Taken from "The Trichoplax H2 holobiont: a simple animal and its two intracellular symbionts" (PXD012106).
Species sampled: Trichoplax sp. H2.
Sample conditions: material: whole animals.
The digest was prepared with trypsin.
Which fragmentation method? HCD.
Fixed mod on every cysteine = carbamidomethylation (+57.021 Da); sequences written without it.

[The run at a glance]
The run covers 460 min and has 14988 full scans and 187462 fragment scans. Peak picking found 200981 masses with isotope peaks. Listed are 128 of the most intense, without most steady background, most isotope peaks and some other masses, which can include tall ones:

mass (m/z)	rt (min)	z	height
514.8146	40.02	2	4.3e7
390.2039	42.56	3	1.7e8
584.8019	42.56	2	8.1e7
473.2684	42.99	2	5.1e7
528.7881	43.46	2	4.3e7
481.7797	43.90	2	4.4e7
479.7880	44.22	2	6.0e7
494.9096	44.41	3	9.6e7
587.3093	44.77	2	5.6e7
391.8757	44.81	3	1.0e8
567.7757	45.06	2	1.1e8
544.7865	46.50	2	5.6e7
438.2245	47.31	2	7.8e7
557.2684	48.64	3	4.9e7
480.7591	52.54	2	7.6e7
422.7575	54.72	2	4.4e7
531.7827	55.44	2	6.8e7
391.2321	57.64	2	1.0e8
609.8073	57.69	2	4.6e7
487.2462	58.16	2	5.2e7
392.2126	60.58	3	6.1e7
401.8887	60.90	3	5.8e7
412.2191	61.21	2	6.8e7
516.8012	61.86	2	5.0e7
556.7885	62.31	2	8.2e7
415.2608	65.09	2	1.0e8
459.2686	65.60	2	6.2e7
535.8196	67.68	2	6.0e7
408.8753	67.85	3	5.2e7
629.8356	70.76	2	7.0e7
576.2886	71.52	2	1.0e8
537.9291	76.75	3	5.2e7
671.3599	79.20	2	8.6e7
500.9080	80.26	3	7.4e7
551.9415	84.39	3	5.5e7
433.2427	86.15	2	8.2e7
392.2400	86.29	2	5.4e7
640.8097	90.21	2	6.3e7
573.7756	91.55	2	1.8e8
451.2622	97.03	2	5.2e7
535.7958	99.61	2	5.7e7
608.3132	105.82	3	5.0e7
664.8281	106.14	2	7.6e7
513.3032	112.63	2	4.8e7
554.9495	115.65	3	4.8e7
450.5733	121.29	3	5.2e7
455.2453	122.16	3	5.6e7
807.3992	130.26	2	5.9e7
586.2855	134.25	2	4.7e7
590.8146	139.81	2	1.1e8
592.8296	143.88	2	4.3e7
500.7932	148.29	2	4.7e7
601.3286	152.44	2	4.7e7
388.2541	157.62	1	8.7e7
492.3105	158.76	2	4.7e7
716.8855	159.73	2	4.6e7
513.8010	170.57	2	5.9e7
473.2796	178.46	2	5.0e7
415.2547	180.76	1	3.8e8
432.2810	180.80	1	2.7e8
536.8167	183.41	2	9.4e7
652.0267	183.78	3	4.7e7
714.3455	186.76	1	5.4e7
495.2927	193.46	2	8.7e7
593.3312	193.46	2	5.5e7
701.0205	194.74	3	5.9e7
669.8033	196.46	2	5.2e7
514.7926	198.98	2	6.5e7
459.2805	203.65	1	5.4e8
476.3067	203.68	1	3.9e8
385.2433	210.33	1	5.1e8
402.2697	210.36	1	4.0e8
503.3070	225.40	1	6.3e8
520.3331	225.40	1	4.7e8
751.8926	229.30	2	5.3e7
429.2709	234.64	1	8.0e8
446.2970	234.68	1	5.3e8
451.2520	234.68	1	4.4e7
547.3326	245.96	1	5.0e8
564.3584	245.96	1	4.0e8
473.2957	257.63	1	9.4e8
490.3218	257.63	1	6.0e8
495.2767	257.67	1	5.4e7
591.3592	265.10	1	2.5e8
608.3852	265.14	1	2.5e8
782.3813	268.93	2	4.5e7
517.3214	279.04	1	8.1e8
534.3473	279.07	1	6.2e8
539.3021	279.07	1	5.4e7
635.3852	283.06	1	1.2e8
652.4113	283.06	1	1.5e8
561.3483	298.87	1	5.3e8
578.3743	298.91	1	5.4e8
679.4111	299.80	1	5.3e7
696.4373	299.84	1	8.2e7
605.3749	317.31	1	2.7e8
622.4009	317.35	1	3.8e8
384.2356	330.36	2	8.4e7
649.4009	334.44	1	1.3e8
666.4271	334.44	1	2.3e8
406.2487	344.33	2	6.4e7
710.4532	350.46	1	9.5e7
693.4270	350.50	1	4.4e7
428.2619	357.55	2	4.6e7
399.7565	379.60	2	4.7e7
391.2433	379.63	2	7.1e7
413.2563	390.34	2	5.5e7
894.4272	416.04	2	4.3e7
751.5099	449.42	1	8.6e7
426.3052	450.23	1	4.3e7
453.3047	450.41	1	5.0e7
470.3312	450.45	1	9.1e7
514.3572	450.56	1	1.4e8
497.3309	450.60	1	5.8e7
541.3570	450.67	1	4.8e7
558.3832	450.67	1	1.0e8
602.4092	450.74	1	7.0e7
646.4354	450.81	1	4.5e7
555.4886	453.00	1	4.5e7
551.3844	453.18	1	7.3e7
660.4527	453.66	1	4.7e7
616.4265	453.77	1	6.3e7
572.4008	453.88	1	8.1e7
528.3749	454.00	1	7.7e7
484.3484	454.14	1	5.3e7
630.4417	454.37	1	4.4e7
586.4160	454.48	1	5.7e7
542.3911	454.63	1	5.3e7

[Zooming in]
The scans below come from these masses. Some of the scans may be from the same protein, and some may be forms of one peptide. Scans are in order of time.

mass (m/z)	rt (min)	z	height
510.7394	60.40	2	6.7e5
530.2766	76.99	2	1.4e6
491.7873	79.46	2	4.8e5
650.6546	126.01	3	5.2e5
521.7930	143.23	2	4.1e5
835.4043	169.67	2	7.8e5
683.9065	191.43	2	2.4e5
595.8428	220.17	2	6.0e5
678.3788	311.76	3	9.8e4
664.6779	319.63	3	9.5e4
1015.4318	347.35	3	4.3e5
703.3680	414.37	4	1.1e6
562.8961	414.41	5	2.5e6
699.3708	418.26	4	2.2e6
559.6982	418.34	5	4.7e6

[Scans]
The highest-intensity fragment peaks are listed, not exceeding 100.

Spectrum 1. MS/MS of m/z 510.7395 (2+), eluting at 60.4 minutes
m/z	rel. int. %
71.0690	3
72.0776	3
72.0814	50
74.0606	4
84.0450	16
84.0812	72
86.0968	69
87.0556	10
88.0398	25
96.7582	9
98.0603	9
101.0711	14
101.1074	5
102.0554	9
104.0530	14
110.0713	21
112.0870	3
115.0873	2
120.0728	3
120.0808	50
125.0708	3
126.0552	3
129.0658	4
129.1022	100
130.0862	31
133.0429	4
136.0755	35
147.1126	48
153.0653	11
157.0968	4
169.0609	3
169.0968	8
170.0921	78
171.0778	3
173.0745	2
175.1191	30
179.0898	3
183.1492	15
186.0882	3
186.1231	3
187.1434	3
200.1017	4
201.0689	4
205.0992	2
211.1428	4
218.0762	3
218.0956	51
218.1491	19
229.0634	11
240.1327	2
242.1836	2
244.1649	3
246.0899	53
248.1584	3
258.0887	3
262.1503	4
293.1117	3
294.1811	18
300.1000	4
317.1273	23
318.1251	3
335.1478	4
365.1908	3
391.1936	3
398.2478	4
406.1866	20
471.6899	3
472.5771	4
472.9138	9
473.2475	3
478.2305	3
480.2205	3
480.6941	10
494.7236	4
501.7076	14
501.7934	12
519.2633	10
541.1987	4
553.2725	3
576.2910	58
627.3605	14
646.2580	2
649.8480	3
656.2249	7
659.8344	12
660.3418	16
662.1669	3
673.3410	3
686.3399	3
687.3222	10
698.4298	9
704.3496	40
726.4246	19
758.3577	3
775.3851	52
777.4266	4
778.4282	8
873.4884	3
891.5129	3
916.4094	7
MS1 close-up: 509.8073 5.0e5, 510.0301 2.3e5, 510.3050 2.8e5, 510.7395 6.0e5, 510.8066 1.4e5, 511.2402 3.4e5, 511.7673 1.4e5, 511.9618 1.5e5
Proposed peptides:
1. NMAQGIACR (confident)
From: Cytochrome P450 (TRIADDRAFT_24809, B3RXI3, Trichoplax adhaerens)
Interpreted peaks: [(86.0968, "immonium L/I"), (576.2910, "y5"), (246.0899, "b2"), (775.3851, "y7"), (218.0956, "a2"), (704.3496, "y6"), (175.1191, "y1"), (317.1273, "b3"), (406.1866, "y3"), (84.0450, "immonium Q-NH3"), (104.0530, "immonium M"), (101.0711, "immonium Q"), (229.0634, "b2-NH3"), (687.3222, "y6-NH3"), (519.2633, "y4"), (87.0556, "a1"), (300.1000, "b3-NH3"), (133.0429, "immonium C(cam)"), (335.1478, "y2"), (318.1251, "y2-NH3"), (758.3577, "y7-NH3"), (112.0870, "immonium R-NH3")]

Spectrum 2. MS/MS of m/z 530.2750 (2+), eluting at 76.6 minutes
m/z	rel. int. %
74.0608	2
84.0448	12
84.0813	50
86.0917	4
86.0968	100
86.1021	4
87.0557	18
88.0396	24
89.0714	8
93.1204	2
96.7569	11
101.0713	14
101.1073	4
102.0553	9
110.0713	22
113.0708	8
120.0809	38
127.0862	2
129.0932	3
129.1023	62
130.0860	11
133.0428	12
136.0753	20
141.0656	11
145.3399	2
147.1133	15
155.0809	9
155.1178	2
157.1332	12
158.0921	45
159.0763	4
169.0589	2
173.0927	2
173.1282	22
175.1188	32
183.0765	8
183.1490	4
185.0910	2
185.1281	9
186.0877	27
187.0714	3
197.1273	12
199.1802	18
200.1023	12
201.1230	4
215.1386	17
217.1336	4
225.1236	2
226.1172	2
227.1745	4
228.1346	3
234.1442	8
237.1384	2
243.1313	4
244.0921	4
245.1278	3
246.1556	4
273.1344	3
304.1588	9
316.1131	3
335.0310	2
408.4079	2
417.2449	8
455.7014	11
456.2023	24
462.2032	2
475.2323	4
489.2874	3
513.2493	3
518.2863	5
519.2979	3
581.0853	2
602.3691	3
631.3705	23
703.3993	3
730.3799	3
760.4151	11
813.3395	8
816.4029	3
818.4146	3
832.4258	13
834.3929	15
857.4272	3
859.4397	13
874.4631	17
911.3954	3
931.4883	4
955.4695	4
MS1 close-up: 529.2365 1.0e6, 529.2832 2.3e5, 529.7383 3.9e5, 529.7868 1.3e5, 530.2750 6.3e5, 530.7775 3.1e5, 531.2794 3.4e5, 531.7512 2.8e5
Proposed peptides:
1. NANETLLER (confident)
From: Tubby-like protein (TRIADDRAFT_33067, B3SBY7, Trichoplax adhaerens)
Interpreted peaks: [(86.0968, "immonium L/I"), (158.0921, "a2"), (175.1188, "y1"), (186.0877, "b2"), (631.3705, "y5"), (87.0557, "a1"), (874.4631, "y7"), (84.0448, "immonium E-H2O"), (760.4151, "y6"), (304.1588, "y2"), (102.0553, "immonium E"), (417.2449, "y3"), (857.4272, "y7-NH3"), (169.0589, "b2-NH3"), (74.0608, "immonium T")]

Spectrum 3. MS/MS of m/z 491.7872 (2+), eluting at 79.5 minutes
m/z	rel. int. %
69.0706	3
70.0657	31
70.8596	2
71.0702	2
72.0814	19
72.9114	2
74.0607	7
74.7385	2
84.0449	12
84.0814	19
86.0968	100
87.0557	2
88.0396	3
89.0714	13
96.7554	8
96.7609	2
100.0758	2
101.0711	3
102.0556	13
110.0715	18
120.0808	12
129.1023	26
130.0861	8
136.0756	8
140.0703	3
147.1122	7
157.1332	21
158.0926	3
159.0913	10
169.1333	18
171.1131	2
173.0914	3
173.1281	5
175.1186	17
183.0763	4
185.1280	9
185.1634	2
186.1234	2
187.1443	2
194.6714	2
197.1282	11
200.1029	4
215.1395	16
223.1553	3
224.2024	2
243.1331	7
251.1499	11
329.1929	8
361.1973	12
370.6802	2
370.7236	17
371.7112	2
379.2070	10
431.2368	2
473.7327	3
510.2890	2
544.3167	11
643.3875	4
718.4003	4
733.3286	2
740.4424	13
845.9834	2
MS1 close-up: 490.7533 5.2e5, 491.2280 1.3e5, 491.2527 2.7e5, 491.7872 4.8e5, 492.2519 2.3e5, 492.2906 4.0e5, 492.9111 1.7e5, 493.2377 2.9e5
Proposed peptides:
1. IEPVIQQR (confident)
From: Tyrosine-protein phosphatase non-receptor type 23 (TRIADDRAFT_60390, B3S834, Trichoplax adhaerens)
Interpreted peaks: [(86.0968, "immonium L/I"), (70.0657, "immonium P"), (72.0814, "immonium V"), (169.1333, "internal PV-CO"), (175.1186, "y1"), (370.7236, "y6^2"), (215.1395, "a2"), (102.0556, "immonium E"), (740.4424, "y6"), (84.0449, "immonium E-H2O"), (197.1282, "internal PV"), (544.3167, "y4"), (243.1331, "b2"), (643.3875, "y5"), (101.0711, "immonium Q"), (158.0926, "y1-NH3"), (431.2368, "y3"), (71.0702, "immonium P isotope")]

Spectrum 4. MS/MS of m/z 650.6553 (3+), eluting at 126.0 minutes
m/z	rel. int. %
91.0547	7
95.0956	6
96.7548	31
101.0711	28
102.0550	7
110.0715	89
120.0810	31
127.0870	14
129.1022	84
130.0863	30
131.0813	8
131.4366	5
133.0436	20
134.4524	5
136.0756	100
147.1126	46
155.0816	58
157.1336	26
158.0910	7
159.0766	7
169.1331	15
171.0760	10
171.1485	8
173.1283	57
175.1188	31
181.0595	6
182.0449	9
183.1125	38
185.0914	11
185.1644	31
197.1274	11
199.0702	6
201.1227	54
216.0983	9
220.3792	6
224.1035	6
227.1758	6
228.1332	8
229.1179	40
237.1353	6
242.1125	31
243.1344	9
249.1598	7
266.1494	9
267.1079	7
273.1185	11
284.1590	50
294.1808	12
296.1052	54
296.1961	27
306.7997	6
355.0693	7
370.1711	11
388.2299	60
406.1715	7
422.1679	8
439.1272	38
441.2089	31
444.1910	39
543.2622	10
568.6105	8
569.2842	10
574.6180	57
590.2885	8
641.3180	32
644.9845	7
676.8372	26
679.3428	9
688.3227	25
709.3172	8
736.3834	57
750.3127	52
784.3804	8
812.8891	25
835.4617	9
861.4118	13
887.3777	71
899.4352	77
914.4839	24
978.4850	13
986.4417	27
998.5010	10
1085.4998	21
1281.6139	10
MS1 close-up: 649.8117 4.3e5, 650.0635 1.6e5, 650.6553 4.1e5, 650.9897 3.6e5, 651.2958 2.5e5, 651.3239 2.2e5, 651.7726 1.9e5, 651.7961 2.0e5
Proposed peptides:
1. IDPGSQAPVVVHCSDGVGR (confident)
From: Tyrosine-protein phosphatase non-receptor type 23 (TRIADDRAFT_60390, B3S834, Trichoplax adhaerens)
Interpreted peaks: [(110.0715, "immonium H"), (887.3777, "y8"), (388.2299, "y4"), (574.6180, "y17^3"), (201.1227, "a2"), (750.3127, "y7"), (229.1179, "b2"), (444.1910, "y8^2"), (641.3180, "y12^2"), (175.1188, "y1"), (242.1125, "internal PGS"), (441.2089, "internal PGSQA"), (101.0711, "immonium Q"), (296.1961, "internal PVV"), (986.4417, "y9"), (676.8372, "y13^2"), (812.8891, "y16^2"), (1085.4998, "y10"), (133.0436, "immonium C(cam)"), (861.4118, "y17^2"), (370.1711, "internal PGSQ"), (273.1185, "internal GSQ"), (543.2622, "y10^2"), (1281.6139, "y12"), (784.3804, "y15^2"), (590.2885, "y6"), (644.9845, "precursor-NH3^3"), (158.0910, "y1-NH3"), (224.1035, "internal PGS-H2O")]

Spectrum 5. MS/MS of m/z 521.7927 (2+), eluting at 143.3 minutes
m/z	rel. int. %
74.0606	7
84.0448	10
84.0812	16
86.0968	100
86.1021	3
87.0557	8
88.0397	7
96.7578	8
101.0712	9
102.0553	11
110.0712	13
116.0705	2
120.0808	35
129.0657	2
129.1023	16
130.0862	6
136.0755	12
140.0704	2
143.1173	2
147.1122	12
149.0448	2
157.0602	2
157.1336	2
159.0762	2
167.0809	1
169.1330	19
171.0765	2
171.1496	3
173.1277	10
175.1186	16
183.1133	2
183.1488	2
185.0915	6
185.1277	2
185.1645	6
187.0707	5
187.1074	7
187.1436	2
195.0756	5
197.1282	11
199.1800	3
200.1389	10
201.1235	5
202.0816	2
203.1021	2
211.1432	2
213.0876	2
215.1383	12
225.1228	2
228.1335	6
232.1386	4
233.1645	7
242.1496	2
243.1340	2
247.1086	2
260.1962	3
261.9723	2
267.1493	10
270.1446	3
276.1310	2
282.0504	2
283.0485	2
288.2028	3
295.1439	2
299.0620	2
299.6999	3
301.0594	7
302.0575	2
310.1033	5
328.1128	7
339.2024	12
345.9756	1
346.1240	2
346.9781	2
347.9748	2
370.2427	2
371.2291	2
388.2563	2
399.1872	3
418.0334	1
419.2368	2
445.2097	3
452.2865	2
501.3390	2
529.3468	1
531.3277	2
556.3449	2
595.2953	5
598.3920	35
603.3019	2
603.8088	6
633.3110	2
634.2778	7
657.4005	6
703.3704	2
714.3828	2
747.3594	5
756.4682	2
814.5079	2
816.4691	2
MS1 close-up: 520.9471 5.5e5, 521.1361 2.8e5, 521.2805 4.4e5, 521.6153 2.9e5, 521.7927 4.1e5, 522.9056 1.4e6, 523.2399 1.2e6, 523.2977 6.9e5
Proposed peptides:
1. ETDVPIQLK (leaning)
2. ETDVPLQLK (doubtful)
From: Cytochrome P450 (TRIADDRAFT_24809, B3RXI3, Trichoplax adhaerens)
Interpreted peaks (top candidate): [(86.0968, "immonium L/I"), (598.3920, "y5"), (129.1023, "y1-H2O"), (84.0812, "immonium K-NH3"), (339.2024, "internal PIQ"), (147.1122, "y1"), (102.0553, "a1"), (84.0448, "immonium E-H2O"), (101.0712, "immonium Q"), (328.1128, "b3-H2O"), (88.0397, "immonium D"), (74.0606, "immonium T"), (130.0862, "y1-NH3"), (299.6999, "y5^2"), (260.1962, "y2"), (203.1021, "a2"), (371.2291, "y3-NH3"), (346.1240, "b3"), (452.2865, "internal PIQL"), (213.0876, "b2-H2O"), (388.2563, "y3"), (501.3390, "y4"), (370.2427, "y3-H2O")]

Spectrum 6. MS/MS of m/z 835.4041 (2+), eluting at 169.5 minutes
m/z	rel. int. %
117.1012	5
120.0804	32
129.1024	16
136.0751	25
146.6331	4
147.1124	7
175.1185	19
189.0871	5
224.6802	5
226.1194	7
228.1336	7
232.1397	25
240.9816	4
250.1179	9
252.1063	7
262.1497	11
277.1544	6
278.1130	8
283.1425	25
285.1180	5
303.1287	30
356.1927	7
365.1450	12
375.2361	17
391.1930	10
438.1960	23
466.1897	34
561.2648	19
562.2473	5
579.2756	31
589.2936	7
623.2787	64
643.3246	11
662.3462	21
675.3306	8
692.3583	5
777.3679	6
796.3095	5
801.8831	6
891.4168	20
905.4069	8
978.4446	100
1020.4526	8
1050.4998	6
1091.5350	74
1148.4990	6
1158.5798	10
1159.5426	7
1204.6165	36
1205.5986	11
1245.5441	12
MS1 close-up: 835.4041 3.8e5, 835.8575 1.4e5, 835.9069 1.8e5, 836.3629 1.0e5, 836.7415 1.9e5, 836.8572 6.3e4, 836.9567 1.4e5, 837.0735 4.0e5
Proposed peptides:
1. TSNYLISNDATDLSR (confident)
From: Tubby-like protein (TRIADDRAFT_33067, B3SBY7, Trichoplax adhaerens)
Interpreted peaks: [(978.4446, "y9"), (1091.5350, "y10"), (1204.6165, "y11"), (466.1897, "b4"), (579.2756, "b5"), (303.1287, "b3"), (136.0751, "immonium Y"), (438.1960, "a4"), (662.3462, "y6"), (891.4168, "y8"), (561.2648, "b5-H2O"), (175.1185, "y1"), (375.2361, "y3"), (365.1450, "internal SNY"), (262.1497, "y2"), (250.1179, "internal NY-CO"), (675.3306, "b6-NH3"), (278.1130, "internal NY"), (777.3679, "y7"), (277.1544, "internal YL"), (692.3583, "b6"), (285.1180, "b3-H2O"), (562.2473, "b5-NH3"), (189.0871, "b2")]

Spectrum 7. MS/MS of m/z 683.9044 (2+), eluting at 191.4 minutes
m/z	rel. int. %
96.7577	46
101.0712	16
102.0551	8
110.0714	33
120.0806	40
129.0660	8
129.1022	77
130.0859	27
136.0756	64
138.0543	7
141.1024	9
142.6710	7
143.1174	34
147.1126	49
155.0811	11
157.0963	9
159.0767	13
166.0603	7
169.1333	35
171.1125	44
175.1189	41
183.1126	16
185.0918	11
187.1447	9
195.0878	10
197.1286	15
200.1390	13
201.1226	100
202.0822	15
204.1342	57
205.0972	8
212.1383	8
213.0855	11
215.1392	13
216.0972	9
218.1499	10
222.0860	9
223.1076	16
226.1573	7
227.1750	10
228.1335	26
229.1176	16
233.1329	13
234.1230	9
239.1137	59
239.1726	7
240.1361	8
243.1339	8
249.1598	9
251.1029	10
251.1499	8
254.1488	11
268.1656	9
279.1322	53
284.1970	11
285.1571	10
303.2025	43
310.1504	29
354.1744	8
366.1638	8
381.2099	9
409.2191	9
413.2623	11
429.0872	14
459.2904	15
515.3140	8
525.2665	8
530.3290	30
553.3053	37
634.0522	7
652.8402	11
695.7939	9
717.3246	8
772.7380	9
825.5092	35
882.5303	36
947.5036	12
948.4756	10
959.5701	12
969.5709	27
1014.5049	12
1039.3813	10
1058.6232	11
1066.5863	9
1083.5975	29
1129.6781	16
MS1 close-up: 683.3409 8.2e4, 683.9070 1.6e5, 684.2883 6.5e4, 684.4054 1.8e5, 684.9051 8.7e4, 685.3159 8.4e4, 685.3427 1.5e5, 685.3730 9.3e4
Proposed peptides:
1. IGINSGPVVAGVVGK (confident)
From: Guanylate cyclase (TRIADDRAFT_29353, B3S5A9, Trichoplax adhaerens)
Interpreted peaks: [(129.1022, "y1-H2O"), (204.1342, "y2"), (147.1126, "y1"), (171.1125, "b2"), (303.2025, "y3"), (882.5303, "y10"), (825.5092, "y9"), (143.1174, "a2"), (530.3290, "y6"), (130.0859, "y1-NH3"), (969.5709, "y11"), (228.1335, "internal VAG"), (459.2904, "y5"), (413.2623, "y9^2"), (254.1488, "internal GPV"), (284.1970, "b3"), (285.1571, "internal GIN"), (1066.5863, "y12-NH3"), (381.2099, "b4-NH3"), (525.2665, "b6-NH3")]

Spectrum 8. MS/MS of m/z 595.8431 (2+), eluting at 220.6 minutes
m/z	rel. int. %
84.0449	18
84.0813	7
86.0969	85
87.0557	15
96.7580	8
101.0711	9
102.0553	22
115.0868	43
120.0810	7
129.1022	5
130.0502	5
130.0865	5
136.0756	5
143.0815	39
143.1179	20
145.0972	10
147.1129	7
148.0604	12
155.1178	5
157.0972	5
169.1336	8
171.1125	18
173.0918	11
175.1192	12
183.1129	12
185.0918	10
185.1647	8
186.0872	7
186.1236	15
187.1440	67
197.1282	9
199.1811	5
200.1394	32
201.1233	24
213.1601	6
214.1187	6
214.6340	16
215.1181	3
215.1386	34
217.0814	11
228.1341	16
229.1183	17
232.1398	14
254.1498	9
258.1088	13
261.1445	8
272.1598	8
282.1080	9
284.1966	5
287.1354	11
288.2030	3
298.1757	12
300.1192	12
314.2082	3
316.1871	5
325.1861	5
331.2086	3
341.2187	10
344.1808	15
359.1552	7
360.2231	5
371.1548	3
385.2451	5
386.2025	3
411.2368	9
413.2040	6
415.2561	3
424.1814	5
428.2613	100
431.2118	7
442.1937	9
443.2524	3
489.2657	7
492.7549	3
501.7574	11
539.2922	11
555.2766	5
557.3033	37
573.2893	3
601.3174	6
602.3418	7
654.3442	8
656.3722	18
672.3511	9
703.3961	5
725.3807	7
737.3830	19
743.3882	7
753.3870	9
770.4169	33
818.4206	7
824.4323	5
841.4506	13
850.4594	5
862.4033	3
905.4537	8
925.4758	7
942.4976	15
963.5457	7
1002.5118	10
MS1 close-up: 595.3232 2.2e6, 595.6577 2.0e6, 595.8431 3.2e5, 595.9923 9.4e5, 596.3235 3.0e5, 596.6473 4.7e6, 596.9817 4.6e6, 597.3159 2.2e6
Proposed peptides:
1. NILLPTFSASK (leaning)
2. NILIPTFSASK (doubtful)
From: Cytochrome P450 (TRIADDRAFT_24809, B3RXI3, Trichoplax adhaerens)
Interpreted peaks (top candidate): [(86.0969, "immonium L/I"), (200.1394, "a2"), (737.3830, "y7"), (228.1341, "b2"), (87.0557, "a1"), (341.2187, "b3"), (147.1129, "y1"), (963.5457, "y9"), (84.0813, "immonium K-NH3"), (120.0810, "immonium F"), (129.1022, "y1-H2O"), (130.0865, "y1-NH3"), (850.4594, "y8")]
Probably mixed in: AADTTLVAVTANVEPVGR (3+), giving b2 143.0815, y1 175.1192, y2 232.1398, b3 258.1088, y3 331.2086, b4 359.1552, y4 428.2613, y5 557.3033, b6 573.2893, y6 656.3722, b8 743.3882, y7 770.4169, y8 841.4506, y9 942.4976

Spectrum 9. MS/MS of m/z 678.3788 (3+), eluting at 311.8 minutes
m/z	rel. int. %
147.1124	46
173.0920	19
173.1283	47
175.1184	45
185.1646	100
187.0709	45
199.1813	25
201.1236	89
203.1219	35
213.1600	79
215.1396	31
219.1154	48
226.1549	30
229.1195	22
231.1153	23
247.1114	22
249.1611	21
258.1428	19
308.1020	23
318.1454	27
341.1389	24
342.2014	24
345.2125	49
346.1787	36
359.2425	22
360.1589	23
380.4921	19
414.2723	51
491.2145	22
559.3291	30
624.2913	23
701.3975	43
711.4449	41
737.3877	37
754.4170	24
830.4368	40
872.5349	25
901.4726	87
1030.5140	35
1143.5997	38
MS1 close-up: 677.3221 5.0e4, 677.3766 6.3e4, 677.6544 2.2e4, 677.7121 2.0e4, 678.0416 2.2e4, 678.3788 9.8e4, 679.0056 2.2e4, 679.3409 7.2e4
Proposed peptides: no peptide assigned

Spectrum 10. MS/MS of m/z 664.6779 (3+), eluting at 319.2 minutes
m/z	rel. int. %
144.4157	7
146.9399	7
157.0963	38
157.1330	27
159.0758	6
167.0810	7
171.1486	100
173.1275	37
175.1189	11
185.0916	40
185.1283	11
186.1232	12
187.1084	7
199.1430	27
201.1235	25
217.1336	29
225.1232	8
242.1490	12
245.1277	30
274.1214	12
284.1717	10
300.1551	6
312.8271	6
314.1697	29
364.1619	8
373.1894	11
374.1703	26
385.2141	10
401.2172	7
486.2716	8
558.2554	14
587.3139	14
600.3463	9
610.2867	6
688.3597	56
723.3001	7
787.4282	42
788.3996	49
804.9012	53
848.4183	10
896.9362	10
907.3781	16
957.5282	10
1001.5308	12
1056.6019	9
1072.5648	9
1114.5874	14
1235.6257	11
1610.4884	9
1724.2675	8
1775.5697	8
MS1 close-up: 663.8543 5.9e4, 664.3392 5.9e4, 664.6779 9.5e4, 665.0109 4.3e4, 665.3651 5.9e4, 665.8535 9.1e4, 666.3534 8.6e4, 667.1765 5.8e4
Proposed peptides: none found

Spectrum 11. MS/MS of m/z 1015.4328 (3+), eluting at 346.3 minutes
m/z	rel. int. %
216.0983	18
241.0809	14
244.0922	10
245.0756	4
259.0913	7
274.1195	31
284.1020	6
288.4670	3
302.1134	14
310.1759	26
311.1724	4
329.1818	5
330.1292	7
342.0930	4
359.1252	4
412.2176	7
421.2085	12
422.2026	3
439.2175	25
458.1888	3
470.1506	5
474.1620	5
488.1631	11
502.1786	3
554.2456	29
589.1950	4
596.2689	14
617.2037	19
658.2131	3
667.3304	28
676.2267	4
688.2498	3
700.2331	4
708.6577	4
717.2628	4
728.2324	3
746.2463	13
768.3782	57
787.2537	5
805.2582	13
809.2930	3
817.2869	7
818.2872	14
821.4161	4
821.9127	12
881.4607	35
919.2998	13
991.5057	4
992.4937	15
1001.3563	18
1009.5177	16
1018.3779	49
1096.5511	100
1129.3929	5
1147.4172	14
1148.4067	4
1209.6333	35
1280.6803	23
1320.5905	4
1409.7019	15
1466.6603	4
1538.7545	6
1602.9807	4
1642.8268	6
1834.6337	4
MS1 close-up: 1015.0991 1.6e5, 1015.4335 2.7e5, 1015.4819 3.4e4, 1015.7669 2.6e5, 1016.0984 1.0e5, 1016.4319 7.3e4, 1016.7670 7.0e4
Proposed peptides: unassigned

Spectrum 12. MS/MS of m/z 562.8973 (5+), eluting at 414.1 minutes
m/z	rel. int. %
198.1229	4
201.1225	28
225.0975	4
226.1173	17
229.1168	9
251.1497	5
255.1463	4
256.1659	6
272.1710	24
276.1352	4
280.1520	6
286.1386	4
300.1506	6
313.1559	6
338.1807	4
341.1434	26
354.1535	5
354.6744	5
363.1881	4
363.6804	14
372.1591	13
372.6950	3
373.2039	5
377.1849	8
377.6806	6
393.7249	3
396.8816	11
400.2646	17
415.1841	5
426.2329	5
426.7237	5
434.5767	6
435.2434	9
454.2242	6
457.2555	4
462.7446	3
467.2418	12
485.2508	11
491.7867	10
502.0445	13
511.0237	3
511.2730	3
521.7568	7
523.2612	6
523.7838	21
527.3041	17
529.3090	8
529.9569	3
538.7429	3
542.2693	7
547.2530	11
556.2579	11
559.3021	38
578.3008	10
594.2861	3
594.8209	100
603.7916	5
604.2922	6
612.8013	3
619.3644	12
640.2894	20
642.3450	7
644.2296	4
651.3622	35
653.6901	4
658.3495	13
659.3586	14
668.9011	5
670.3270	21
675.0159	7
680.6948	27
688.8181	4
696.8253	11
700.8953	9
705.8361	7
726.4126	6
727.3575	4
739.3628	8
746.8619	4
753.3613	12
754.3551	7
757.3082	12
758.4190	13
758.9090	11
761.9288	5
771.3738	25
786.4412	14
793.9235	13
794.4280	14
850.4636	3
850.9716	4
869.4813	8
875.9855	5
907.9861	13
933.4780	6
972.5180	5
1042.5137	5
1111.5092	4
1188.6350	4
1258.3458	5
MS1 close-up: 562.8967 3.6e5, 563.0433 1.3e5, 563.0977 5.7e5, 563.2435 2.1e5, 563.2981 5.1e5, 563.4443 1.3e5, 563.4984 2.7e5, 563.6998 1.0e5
Proposed peptides:
1. FSHLGQTPQDIADVIAALM[+15.9949]KEEKPR (leaning)
Interpreted peaks: [(594.8209, "y10^2"), (559.3021, "y9^2"), (651.3622, "y11^2"), (201.1225, "internal DI-CO"), (680.6948, "y18^3"), (341.1434, "internal PQD"), (771.3738, "b7"), (272.1710, "y2"), (670.3270, "b6"), (523.7838, "y8^2"), (640.2894, "internal PQDIAD"), (226.1173, "internal PQ"), (400.2646, "y3"), (527.3041, "y9-CH4SO^2"), (786.4412, "y6"), (794.4280, "y14^2 isotope"), (658.3495, "y5"), (793.9235, "y14^2"), (907.9861, "y16^2"), (619.3644, "y11-CH4SO^2"), (753.3613, "b7-H2O"), (467.2418, "y7^2"), (556.2579, "b10^2"), (485.2508, "b4"), (696.8253, "b13-H2O^2"), (396.8816, "y10^3"), (547.2530, "b10-H2O^2"), (491.7867, "y8-CH4SO^2"), (229.1168, "internal DI"), (435.2434, "y7-CH4SO^2"), (700.8953, "y12^2"), (529.3090, "y4"), (869.4813, "y7-CH4SO"), (377.1849, "b7-H2O^2"), (705.8361, "b13^2"), (542.2693, "b5"), (754.3551, "b7-NH3"), (454.2242, "internal PQDI"), (933.4780, "y7"), (377.6806, "b7-NH3^2"), (604.2922, "b11-NH3^2"), (434.5767, "y11^3"), (256.1659, "internal IAA"), (354.1535, "b3-H2O"), (603.7916, "b11-H2O^2"), (668.9011, "y12-CH4SO^2"), (373.2039, "y9^3"), (761.9288, "y14-CH4SO^2"), (251.1497, "internal HL"), (875.9855, "y16-CH4SO^2"), (276.1352, "internal M[+15.9949]K"), (198.1229, "internal PQ-CO"), (338.1807, "internal SHL"), (1188.6350, "y10"), (255.1463, "y2-NH3"), (286.1386, "internal ADV"), (225.0975, "internal SH"), (457.2555, "a4"), (850.9716, "y15^2 isotope"), (1111.5092, "b10"), (612.8013, "b11^2"), (393.7249, "y6^2"), (850.4636, "y15^2")]

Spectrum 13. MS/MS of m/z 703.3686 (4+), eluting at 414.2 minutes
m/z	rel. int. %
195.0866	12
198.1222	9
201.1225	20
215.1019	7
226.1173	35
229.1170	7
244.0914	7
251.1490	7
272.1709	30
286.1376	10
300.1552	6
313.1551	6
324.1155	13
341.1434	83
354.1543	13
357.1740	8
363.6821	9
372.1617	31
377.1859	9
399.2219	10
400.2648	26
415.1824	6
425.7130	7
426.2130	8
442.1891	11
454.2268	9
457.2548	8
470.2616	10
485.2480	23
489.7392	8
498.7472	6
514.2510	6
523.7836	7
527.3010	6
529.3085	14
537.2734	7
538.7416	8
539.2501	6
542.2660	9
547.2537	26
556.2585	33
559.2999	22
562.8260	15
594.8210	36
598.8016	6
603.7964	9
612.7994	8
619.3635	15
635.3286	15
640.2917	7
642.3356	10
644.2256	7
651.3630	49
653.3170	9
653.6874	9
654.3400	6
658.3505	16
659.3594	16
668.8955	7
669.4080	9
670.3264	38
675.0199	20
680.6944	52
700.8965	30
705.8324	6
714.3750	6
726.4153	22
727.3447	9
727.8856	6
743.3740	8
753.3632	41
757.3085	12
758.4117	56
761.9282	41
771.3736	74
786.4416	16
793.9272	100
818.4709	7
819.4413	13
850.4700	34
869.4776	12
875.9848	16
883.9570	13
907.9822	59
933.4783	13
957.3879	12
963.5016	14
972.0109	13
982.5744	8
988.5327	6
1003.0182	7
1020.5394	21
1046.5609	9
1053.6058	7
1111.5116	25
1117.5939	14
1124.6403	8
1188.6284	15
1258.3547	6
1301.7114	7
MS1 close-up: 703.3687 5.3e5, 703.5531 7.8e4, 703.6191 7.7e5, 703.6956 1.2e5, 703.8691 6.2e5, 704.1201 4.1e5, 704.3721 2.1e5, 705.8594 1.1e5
Proposed peptides:
1. FSHLGQTPQDIADVIAALM[+15.9949]KEEKPR (leaning)
Interpreted peaks: [(793.9272, "y14^2"), (341.1434, "internal PQD"), (771.3736, "b7"), (907.9822, "y16^2"), (758.4117, "y13^2"), (680.6944, "y18^3"), (651.3630, "y11^2"), (753.3632, "b7-H2O"), (761.9282, "y14-CH4SO^2"), (670.3264, "b6"), (594.8210, "y10^2"), (226.1173, "internal PQ"), (850.4700, "y15^2"), (556.2585, "b10^2"), (372.1617, "b3"), (700.8965, "y12^2"), (272.1709, "y2"), (400.2648, "y3"), (547.2537, "b10-H2O^2"), (1111.5116, "b10"), (485.2480, "b4"), (726.4153, "y13-CH4SO^2"), (559.2999, "y9^2"), (1020.5394, "y18^2"), (201.1225, "internal DI-CO"), (875.9848, "y16-CH4SO^2"), (786.4416, "y6"), (658.3505, "y5"), (619.3635, "y11-CH4SO^2"), (1188.6284, "y10"), (529.3085, "y4"), (963.5016, "y17-NH3^2"), (1117.5939, "y9"), (354.1543, "b3-H2O"), (933.4783, "y7"), (972.0109, "y17^2"), (869.4776, "y7-CH4SO"), (442.1891, "internal TPQD"), (286.1376, "internal ADV"), (399.2219, "internal IADV"), (642.3356, "a6"), (377.1859, "b7-H2O^2"), (542.2660, "b5"), (454.2268, "internal PQDI"), (1046.5609, "y8"), (198.1222, "internal PQ-CO"), (603.7964, "b11-H2O^2"), (457.2548, "a4"), (743.3740, "a7"), (1124.6403, "y10-CH4SO"), (357.1740, "internal QDI"), (426.2130, "b8-H2O^2 isotope"), (489.7392, "b9-H2O^2"), (612.7994, "b11^2"), (425.7130, "b8-H2O^2"), (1301.7114, "y11"), (818.4709, "y15-CH4SO^2"), (640.2917, "internal PQDIAD"), (244.0914, "internal QD"), (523.7836, "y8^2"), (668.8955, "y12-CH4SO^2"), (1053.6058, "y9-CH4SO"), (229.1170, "internal DI"), (215.1019, "internal DV"), (251.1490, "internal HL"), (498.7472, "b9^2"), (705.8324, "b13^2"), (415.1824, "internal DIAD"), (988.5327, "y18-CH4SO^2"), (300.1552, "internal DIA"), (714.3750, "y19^3"), (527.3010, "y9-CH4SO^2")]

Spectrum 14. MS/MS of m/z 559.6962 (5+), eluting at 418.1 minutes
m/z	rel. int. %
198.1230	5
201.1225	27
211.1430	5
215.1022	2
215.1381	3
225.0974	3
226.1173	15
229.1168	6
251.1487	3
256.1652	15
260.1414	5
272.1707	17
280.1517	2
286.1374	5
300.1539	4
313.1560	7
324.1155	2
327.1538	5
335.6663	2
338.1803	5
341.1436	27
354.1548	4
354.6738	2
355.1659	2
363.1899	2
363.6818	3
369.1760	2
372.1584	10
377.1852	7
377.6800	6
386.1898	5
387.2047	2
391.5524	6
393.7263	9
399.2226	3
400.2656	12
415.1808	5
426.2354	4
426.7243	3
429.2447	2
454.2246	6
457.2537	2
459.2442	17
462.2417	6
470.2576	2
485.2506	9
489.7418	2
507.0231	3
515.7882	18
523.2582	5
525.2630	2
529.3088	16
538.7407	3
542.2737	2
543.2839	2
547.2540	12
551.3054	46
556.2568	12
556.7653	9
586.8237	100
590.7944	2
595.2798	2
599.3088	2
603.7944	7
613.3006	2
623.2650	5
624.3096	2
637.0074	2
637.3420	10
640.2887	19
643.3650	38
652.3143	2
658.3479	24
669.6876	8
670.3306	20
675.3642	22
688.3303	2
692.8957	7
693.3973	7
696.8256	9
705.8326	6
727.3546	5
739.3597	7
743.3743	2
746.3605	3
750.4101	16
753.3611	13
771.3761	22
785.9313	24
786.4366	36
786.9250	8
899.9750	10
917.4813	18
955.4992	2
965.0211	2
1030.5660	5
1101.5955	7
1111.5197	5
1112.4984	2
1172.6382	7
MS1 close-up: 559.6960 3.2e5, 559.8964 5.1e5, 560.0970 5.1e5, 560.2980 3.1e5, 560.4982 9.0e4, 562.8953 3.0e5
Proposed peptides:
1. FSHLGQTPQDIADVIAALMKEEKPR (leaning)
Interpreted peaks: [(586.8237, "y10^2"), (551.3054, "y9^2"), (643.3650, "y11^2"), (786.4366, "y6"), (201.1225, "internal DI-CO"), (341.1436, "internal PQD"), (658.3479, "y5"), (785.9313, "y14^2"), (675.3642, "y18^3"), (771.3761, "b7"), (670.3306, "b6"), (640.2887, "internal PQDIAD"), (917.4813, "y7"), (515.7882, "y8^2"), (459.2442, "y7^2"), (272.1707, "y2"), (750.4101, "y13^2"), (529.3088, "y4"), (226.1173, "internal PQ"), (256.1652, "internal IAA"), (753.3611, "b7-H2O"), (400.2656, "y3"), (547.2540, "b10-H2O^2"), (556.2568, "b10^2"), (899.9750, "y16^2"), (696.8256, "b13-H2O^2"), (393.7263, "y6^2"), (485.2506, "b4"), (377.1852, "b7-H2O^2"), (1101.5955, "y9"), (603.7944, "b11-H2O^2"), (693.3973, "y12^2 isotope"), (1172.6382, "y10"), (692.8957, "y12^2"), (377.6800, "b7-NH3^2"), (391.5524, "y10^3"), (705.8326, "b13^2"), (229.1168, "internal DI"), (454.2246, "internal PQDI"), (260.1414, "internal MK"), (1030.5660, "y8"), (286.1374, "internal ADV"), (386.1898, "b7^2"), (1111.5197, "b10"), (415.1808, "internal DIAD"), (338.1803, "internal SHL"), (198.1230, "internal PQ-CO"), (327.1538, "b6-NH3^2"), (354.1548, "b3-H2O"), (300.1539, "internal DIA"), (251.1487, "internal HL"), (399.2226, "internal IADV"), (225.0974, "internal SH"), (746.3605, "b14-H2O^2"), (542.2737, "b5"), (457.2537, "a4"), (429.2447, "y11^3"), (387.2047, "internal AALM"), (489.7418, "b9-H2O^2"), (955.4992, "y17-NH3^2"), (652.3143, "b6-H2O"), (215.1022, "internal DV"), (525.2630, "internal PQDIA"), (335.6663, "b6^2")]

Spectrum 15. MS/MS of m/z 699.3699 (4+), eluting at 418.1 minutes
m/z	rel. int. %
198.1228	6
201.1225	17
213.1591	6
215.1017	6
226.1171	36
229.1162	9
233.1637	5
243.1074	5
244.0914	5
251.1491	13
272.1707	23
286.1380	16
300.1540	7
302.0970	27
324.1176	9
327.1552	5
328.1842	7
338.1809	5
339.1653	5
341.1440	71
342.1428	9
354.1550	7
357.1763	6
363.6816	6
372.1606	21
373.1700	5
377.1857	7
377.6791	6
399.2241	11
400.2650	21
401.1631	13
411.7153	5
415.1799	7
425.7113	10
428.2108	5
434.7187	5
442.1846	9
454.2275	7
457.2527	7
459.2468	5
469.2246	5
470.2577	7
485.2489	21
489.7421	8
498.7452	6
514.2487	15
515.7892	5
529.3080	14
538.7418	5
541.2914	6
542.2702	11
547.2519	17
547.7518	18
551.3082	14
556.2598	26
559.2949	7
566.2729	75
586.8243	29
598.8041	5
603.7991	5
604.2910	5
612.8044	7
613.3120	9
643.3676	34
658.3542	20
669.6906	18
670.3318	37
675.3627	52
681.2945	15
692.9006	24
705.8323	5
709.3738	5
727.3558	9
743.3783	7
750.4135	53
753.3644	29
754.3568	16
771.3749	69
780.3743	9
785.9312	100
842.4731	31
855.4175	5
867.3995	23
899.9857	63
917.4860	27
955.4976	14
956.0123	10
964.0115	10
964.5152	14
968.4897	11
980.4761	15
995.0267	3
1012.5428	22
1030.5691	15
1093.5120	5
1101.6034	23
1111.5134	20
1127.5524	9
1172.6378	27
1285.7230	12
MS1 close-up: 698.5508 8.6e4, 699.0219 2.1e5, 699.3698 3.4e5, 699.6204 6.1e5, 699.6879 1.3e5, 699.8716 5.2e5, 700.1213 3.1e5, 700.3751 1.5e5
Proposed peptides:
1. FSHLGQTPQDIADVIAALMKEEKPR (leaning)
Interpreted peaks: [(785.9312, "y14^2"), (341.1440, "internal PQD"), (771.3749, "b7"), (899.9857, "y16^2"), (750.4135, "y13^2"), (675.3627, "y18^3"), (670.3318, "b6"), (226.1171, "internal PQ"), (643.3676, "y11^2"), (842.4731, "y15^2"), (586.8243, "y10^2"), (753.3644, "b7-H2O"), (1172.6378, "y10"), (917.4860, "y7"), (556.2598, "b10^2"), (692.9006, "y12^2"), (1101.6034, "y9"), (272.1707, "y2"), (1012.5428, "y18^2"), (400.2650, "y3"), (485.2489, "b4"), (372.1606, "b3"), (658.3542, "y5"), (1111.5134, "b10"), (547.7518, "b10-NH3^2"), (547.2519, "b10-H2O^2"), (201.1225, "internal DI-CO"), (286.1380, "internal ADV"), (754.3568, "b7-NH3"), (1030.5691, "y8"), (529.3080, "y4"), (551.3082, "y9^2"), (955.4976, "y17-NH3^2"), (964.5152, "y17^2 isotope"), (251.1491, "internal HL"), (1285.7230, "y11"), (542.2702, "b5"), (399.2241, "internal IADV"), (964.0115, "y17^2"), (425.7113, "b8-H2O^2"), (229.1162, "internal DI"), (489.7421, "b9-H2O^2"), (377.1857, "b7-H2O^2"), (354.1550, "b3-H2O"), (328.1842, "internal DVI"), (743.3783, "a7"), (415.1799, "internal DIAD"), (457.2527, "a4"), (612.8044, "b11^2"), (454.2275, "internal PQDI"), (300.1540, "internal DIA"), (498.7452, "b9^2"), (357.1763, "internal QDI"), (213.1591, "internal VI"), (377.6791, "b7-NH3^2"), (198.1228, "internal PQ-CO"), (215.1017, "internal DV"), (604.2910, "b11-NH3^2"), (459.2468, "y7^2"), (338.1809, "internal SHL"), (434.7187, "b8^2"), (244.0914, "internal QD"), (428.2108, "internal QDIA"), (705.8323, "b13^2"), (515.7892, "y8^2"), (327.1552, "b6-NH3^2"), (1093.5120, "b10-H2O"), (603.7991, "b11-H2O^2")]

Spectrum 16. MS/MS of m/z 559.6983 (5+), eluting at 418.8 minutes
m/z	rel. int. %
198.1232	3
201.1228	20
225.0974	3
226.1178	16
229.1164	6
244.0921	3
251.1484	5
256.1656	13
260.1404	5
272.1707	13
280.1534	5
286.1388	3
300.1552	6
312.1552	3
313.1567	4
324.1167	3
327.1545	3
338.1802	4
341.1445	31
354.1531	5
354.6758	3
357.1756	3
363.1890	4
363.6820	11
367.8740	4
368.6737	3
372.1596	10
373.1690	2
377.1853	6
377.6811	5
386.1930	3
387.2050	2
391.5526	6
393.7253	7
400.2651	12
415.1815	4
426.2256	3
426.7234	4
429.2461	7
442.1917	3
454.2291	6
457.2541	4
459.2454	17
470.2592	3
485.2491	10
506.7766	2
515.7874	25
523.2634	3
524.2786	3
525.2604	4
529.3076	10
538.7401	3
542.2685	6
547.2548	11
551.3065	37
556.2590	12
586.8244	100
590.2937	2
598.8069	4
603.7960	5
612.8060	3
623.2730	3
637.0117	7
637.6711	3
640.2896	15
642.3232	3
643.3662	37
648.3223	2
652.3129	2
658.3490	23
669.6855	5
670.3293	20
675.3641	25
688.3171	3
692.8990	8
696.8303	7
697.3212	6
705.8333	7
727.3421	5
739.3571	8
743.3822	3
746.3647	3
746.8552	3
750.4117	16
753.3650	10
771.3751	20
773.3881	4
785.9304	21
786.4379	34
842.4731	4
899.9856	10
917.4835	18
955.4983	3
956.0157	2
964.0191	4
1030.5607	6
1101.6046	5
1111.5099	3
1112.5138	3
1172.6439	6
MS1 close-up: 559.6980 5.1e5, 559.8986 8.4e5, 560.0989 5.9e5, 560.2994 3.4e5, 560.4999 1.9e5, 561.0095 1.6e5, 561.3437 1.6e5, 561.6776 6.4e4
Proposed peptides:
1. FSHLGQTPQDIADVIAALMKEEKPR (leaning)
Interpreted peaks: [(586.8244, "y10^2"), (551.3065, "y9^2"), (643.3662, "y11^2"), (786.4379, "y6"), (341.1445, "internal PQD"), (515.7874, "y8^2"), (675.3641, "y18^3"), (658.3490, "y5"), (785.9304, "y14^2"), (201.1228, "internal DI-CO"), (670.3293, "b6"), (771.3751, "b7"), (917.4835, "y7"), (459.2454, "y7^2"), (750.4117, "y13^2"), (226.1178, "internal PQ"), (640.2896, "internal PQDIAD"), (272.1707, "y2"), (256.1656, "internal IAA"), (400.2651, "y3"), (556.2590, "b10^2"), (547.2548, "b10-H2O^2"), (899.9856, "y16^2"), (753.3650, "b7-H2O"), (529.3076, "y4"), (485.2491, "b4"), (692.8990, "y12^2"), (429.2461, "y11^3"), (696.8303, "b13-H2O^2"), (705.8333, "b13^2"), (393.7253, "y6^2"), (300.1552, "internal DIA"), (391.5526, "y10^3"), (542.2685, "b5"), (454.2291, "internal PQDI"), (1030.5607, "y8"), (377.1853, "b7-H2O^2"), (1172.6439, "y10"), (697.3212, "b13-NH3^2"), (229.1164, "internal DI"), (603.7960, "b11-H2O^2"), (1101.6046, "y9"), (251.1484, "internal HL"), (354.1531, "b3-H2O"), (377.6811, "b7-NH3^2"), (260.1404, "internal MK"), (338.1802, "internal SHL"), (842.4731, "y15^2"), (415.1815, "internal DIAD"), (367.8740, "y9^3"), (964.0191, "y17^2"), (457.2541, "a4"), (386.1930, "b7^2"), (286.1388, "internal ADV"), (612.8060, "b11^2"), (746.3647, "b14-H2O^2"), (327.1545, "b6-NH3^2"), (198.1232, "internal PQ-CO"), (1112.5138, "b10 isotope"), (743.3822, "a7"), (225.0974, "internal SH"), (442.1917, "internal TPQD"), (357.1756, "internal QDI"), (244.0921, "internal QD"), (955.4983, "y17-NH3^2"), (1111.5099, "b10"), (746.8552, "b14-NH3^2"), (506.7766, "y8-H2O^2"), (387.2050, "internal AALM"), (648.3223, "b12^2"), (652.3129, "b6-H2O")]

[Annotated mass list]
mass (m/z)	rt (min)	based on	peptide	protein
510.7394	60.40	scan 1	NMAQGIACR	Cytochrome P450 (B3RXI3)
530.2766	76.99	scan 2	NANETLLER	Tubby-like protein (B3SBY7)
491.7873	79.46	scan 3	IEPVIQQR	Tyrosine-protein phosphatase non-receptor type 23 (B3S834)
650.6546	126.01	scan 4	IDPGSQAPVVVHCSDGVGR	Tyrosine-protein phosphatase non-receptor type 23 (B3S834)
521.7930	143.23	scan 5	ETDVPIQLK (I or L uncertain)	Cytochrome P450 (B3RXI3)
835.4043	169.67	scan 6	TSNYLISNDATDLSR	Tubby-like protein (B3SBY7)
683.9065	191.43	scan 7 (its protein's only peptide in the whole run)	IGINSGPVVAGVVGK	Guanylate cyclase (B3S5A9) (rests on one peptide)
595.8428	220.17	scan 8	NILLPTFSASK (I or L uncertain)	Cytochrome P450 (B3RXI3)
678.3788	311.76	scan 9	no label	-
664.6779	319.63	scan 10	no label	-
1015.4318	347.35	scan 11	no label	-
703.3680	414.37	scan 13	FSHLGQTPQDIADVIAALM[+15.9949]KEEKPR (uncertain)	-
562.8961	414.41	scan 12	FSHLGQTPQDIADVIAALM[+15.9949]KEEKPR (uncertain)	-
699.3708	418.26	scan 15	FSHLGQTPQDIADVIAALMKEEKPR (uncertain)	-
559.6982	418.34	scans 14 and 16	FSHLGQTPQDIADVIAALMKEEKPR (uncertain)	-

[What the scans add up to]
- Scans 1, 5 and 8: 3 peptides of Cytochrome P450 (TRIADDRAFT_24809, B3RXI3, Trichoplax adhaerens). These scans cover residues 132-142, 261-269 and 465-473 of its 491 residues.
- Scans 2 and 6: 2 peptides of Tubby-like protein (TRIADDRAFT_33067, B3SBY7, Trichoplax adhaerens). These scans cover residues 51-65 and 146-154 of its 247 residues.
- Scans 3 and 4: 2 peptides of Tyrosine-protein phosphatase non-receptor type 23 (TRIADDRAFT_60390, B3S834, Trichoplax adhaerens). These scans cover residues 538-545 and 1404-1422 of its 1532 residues.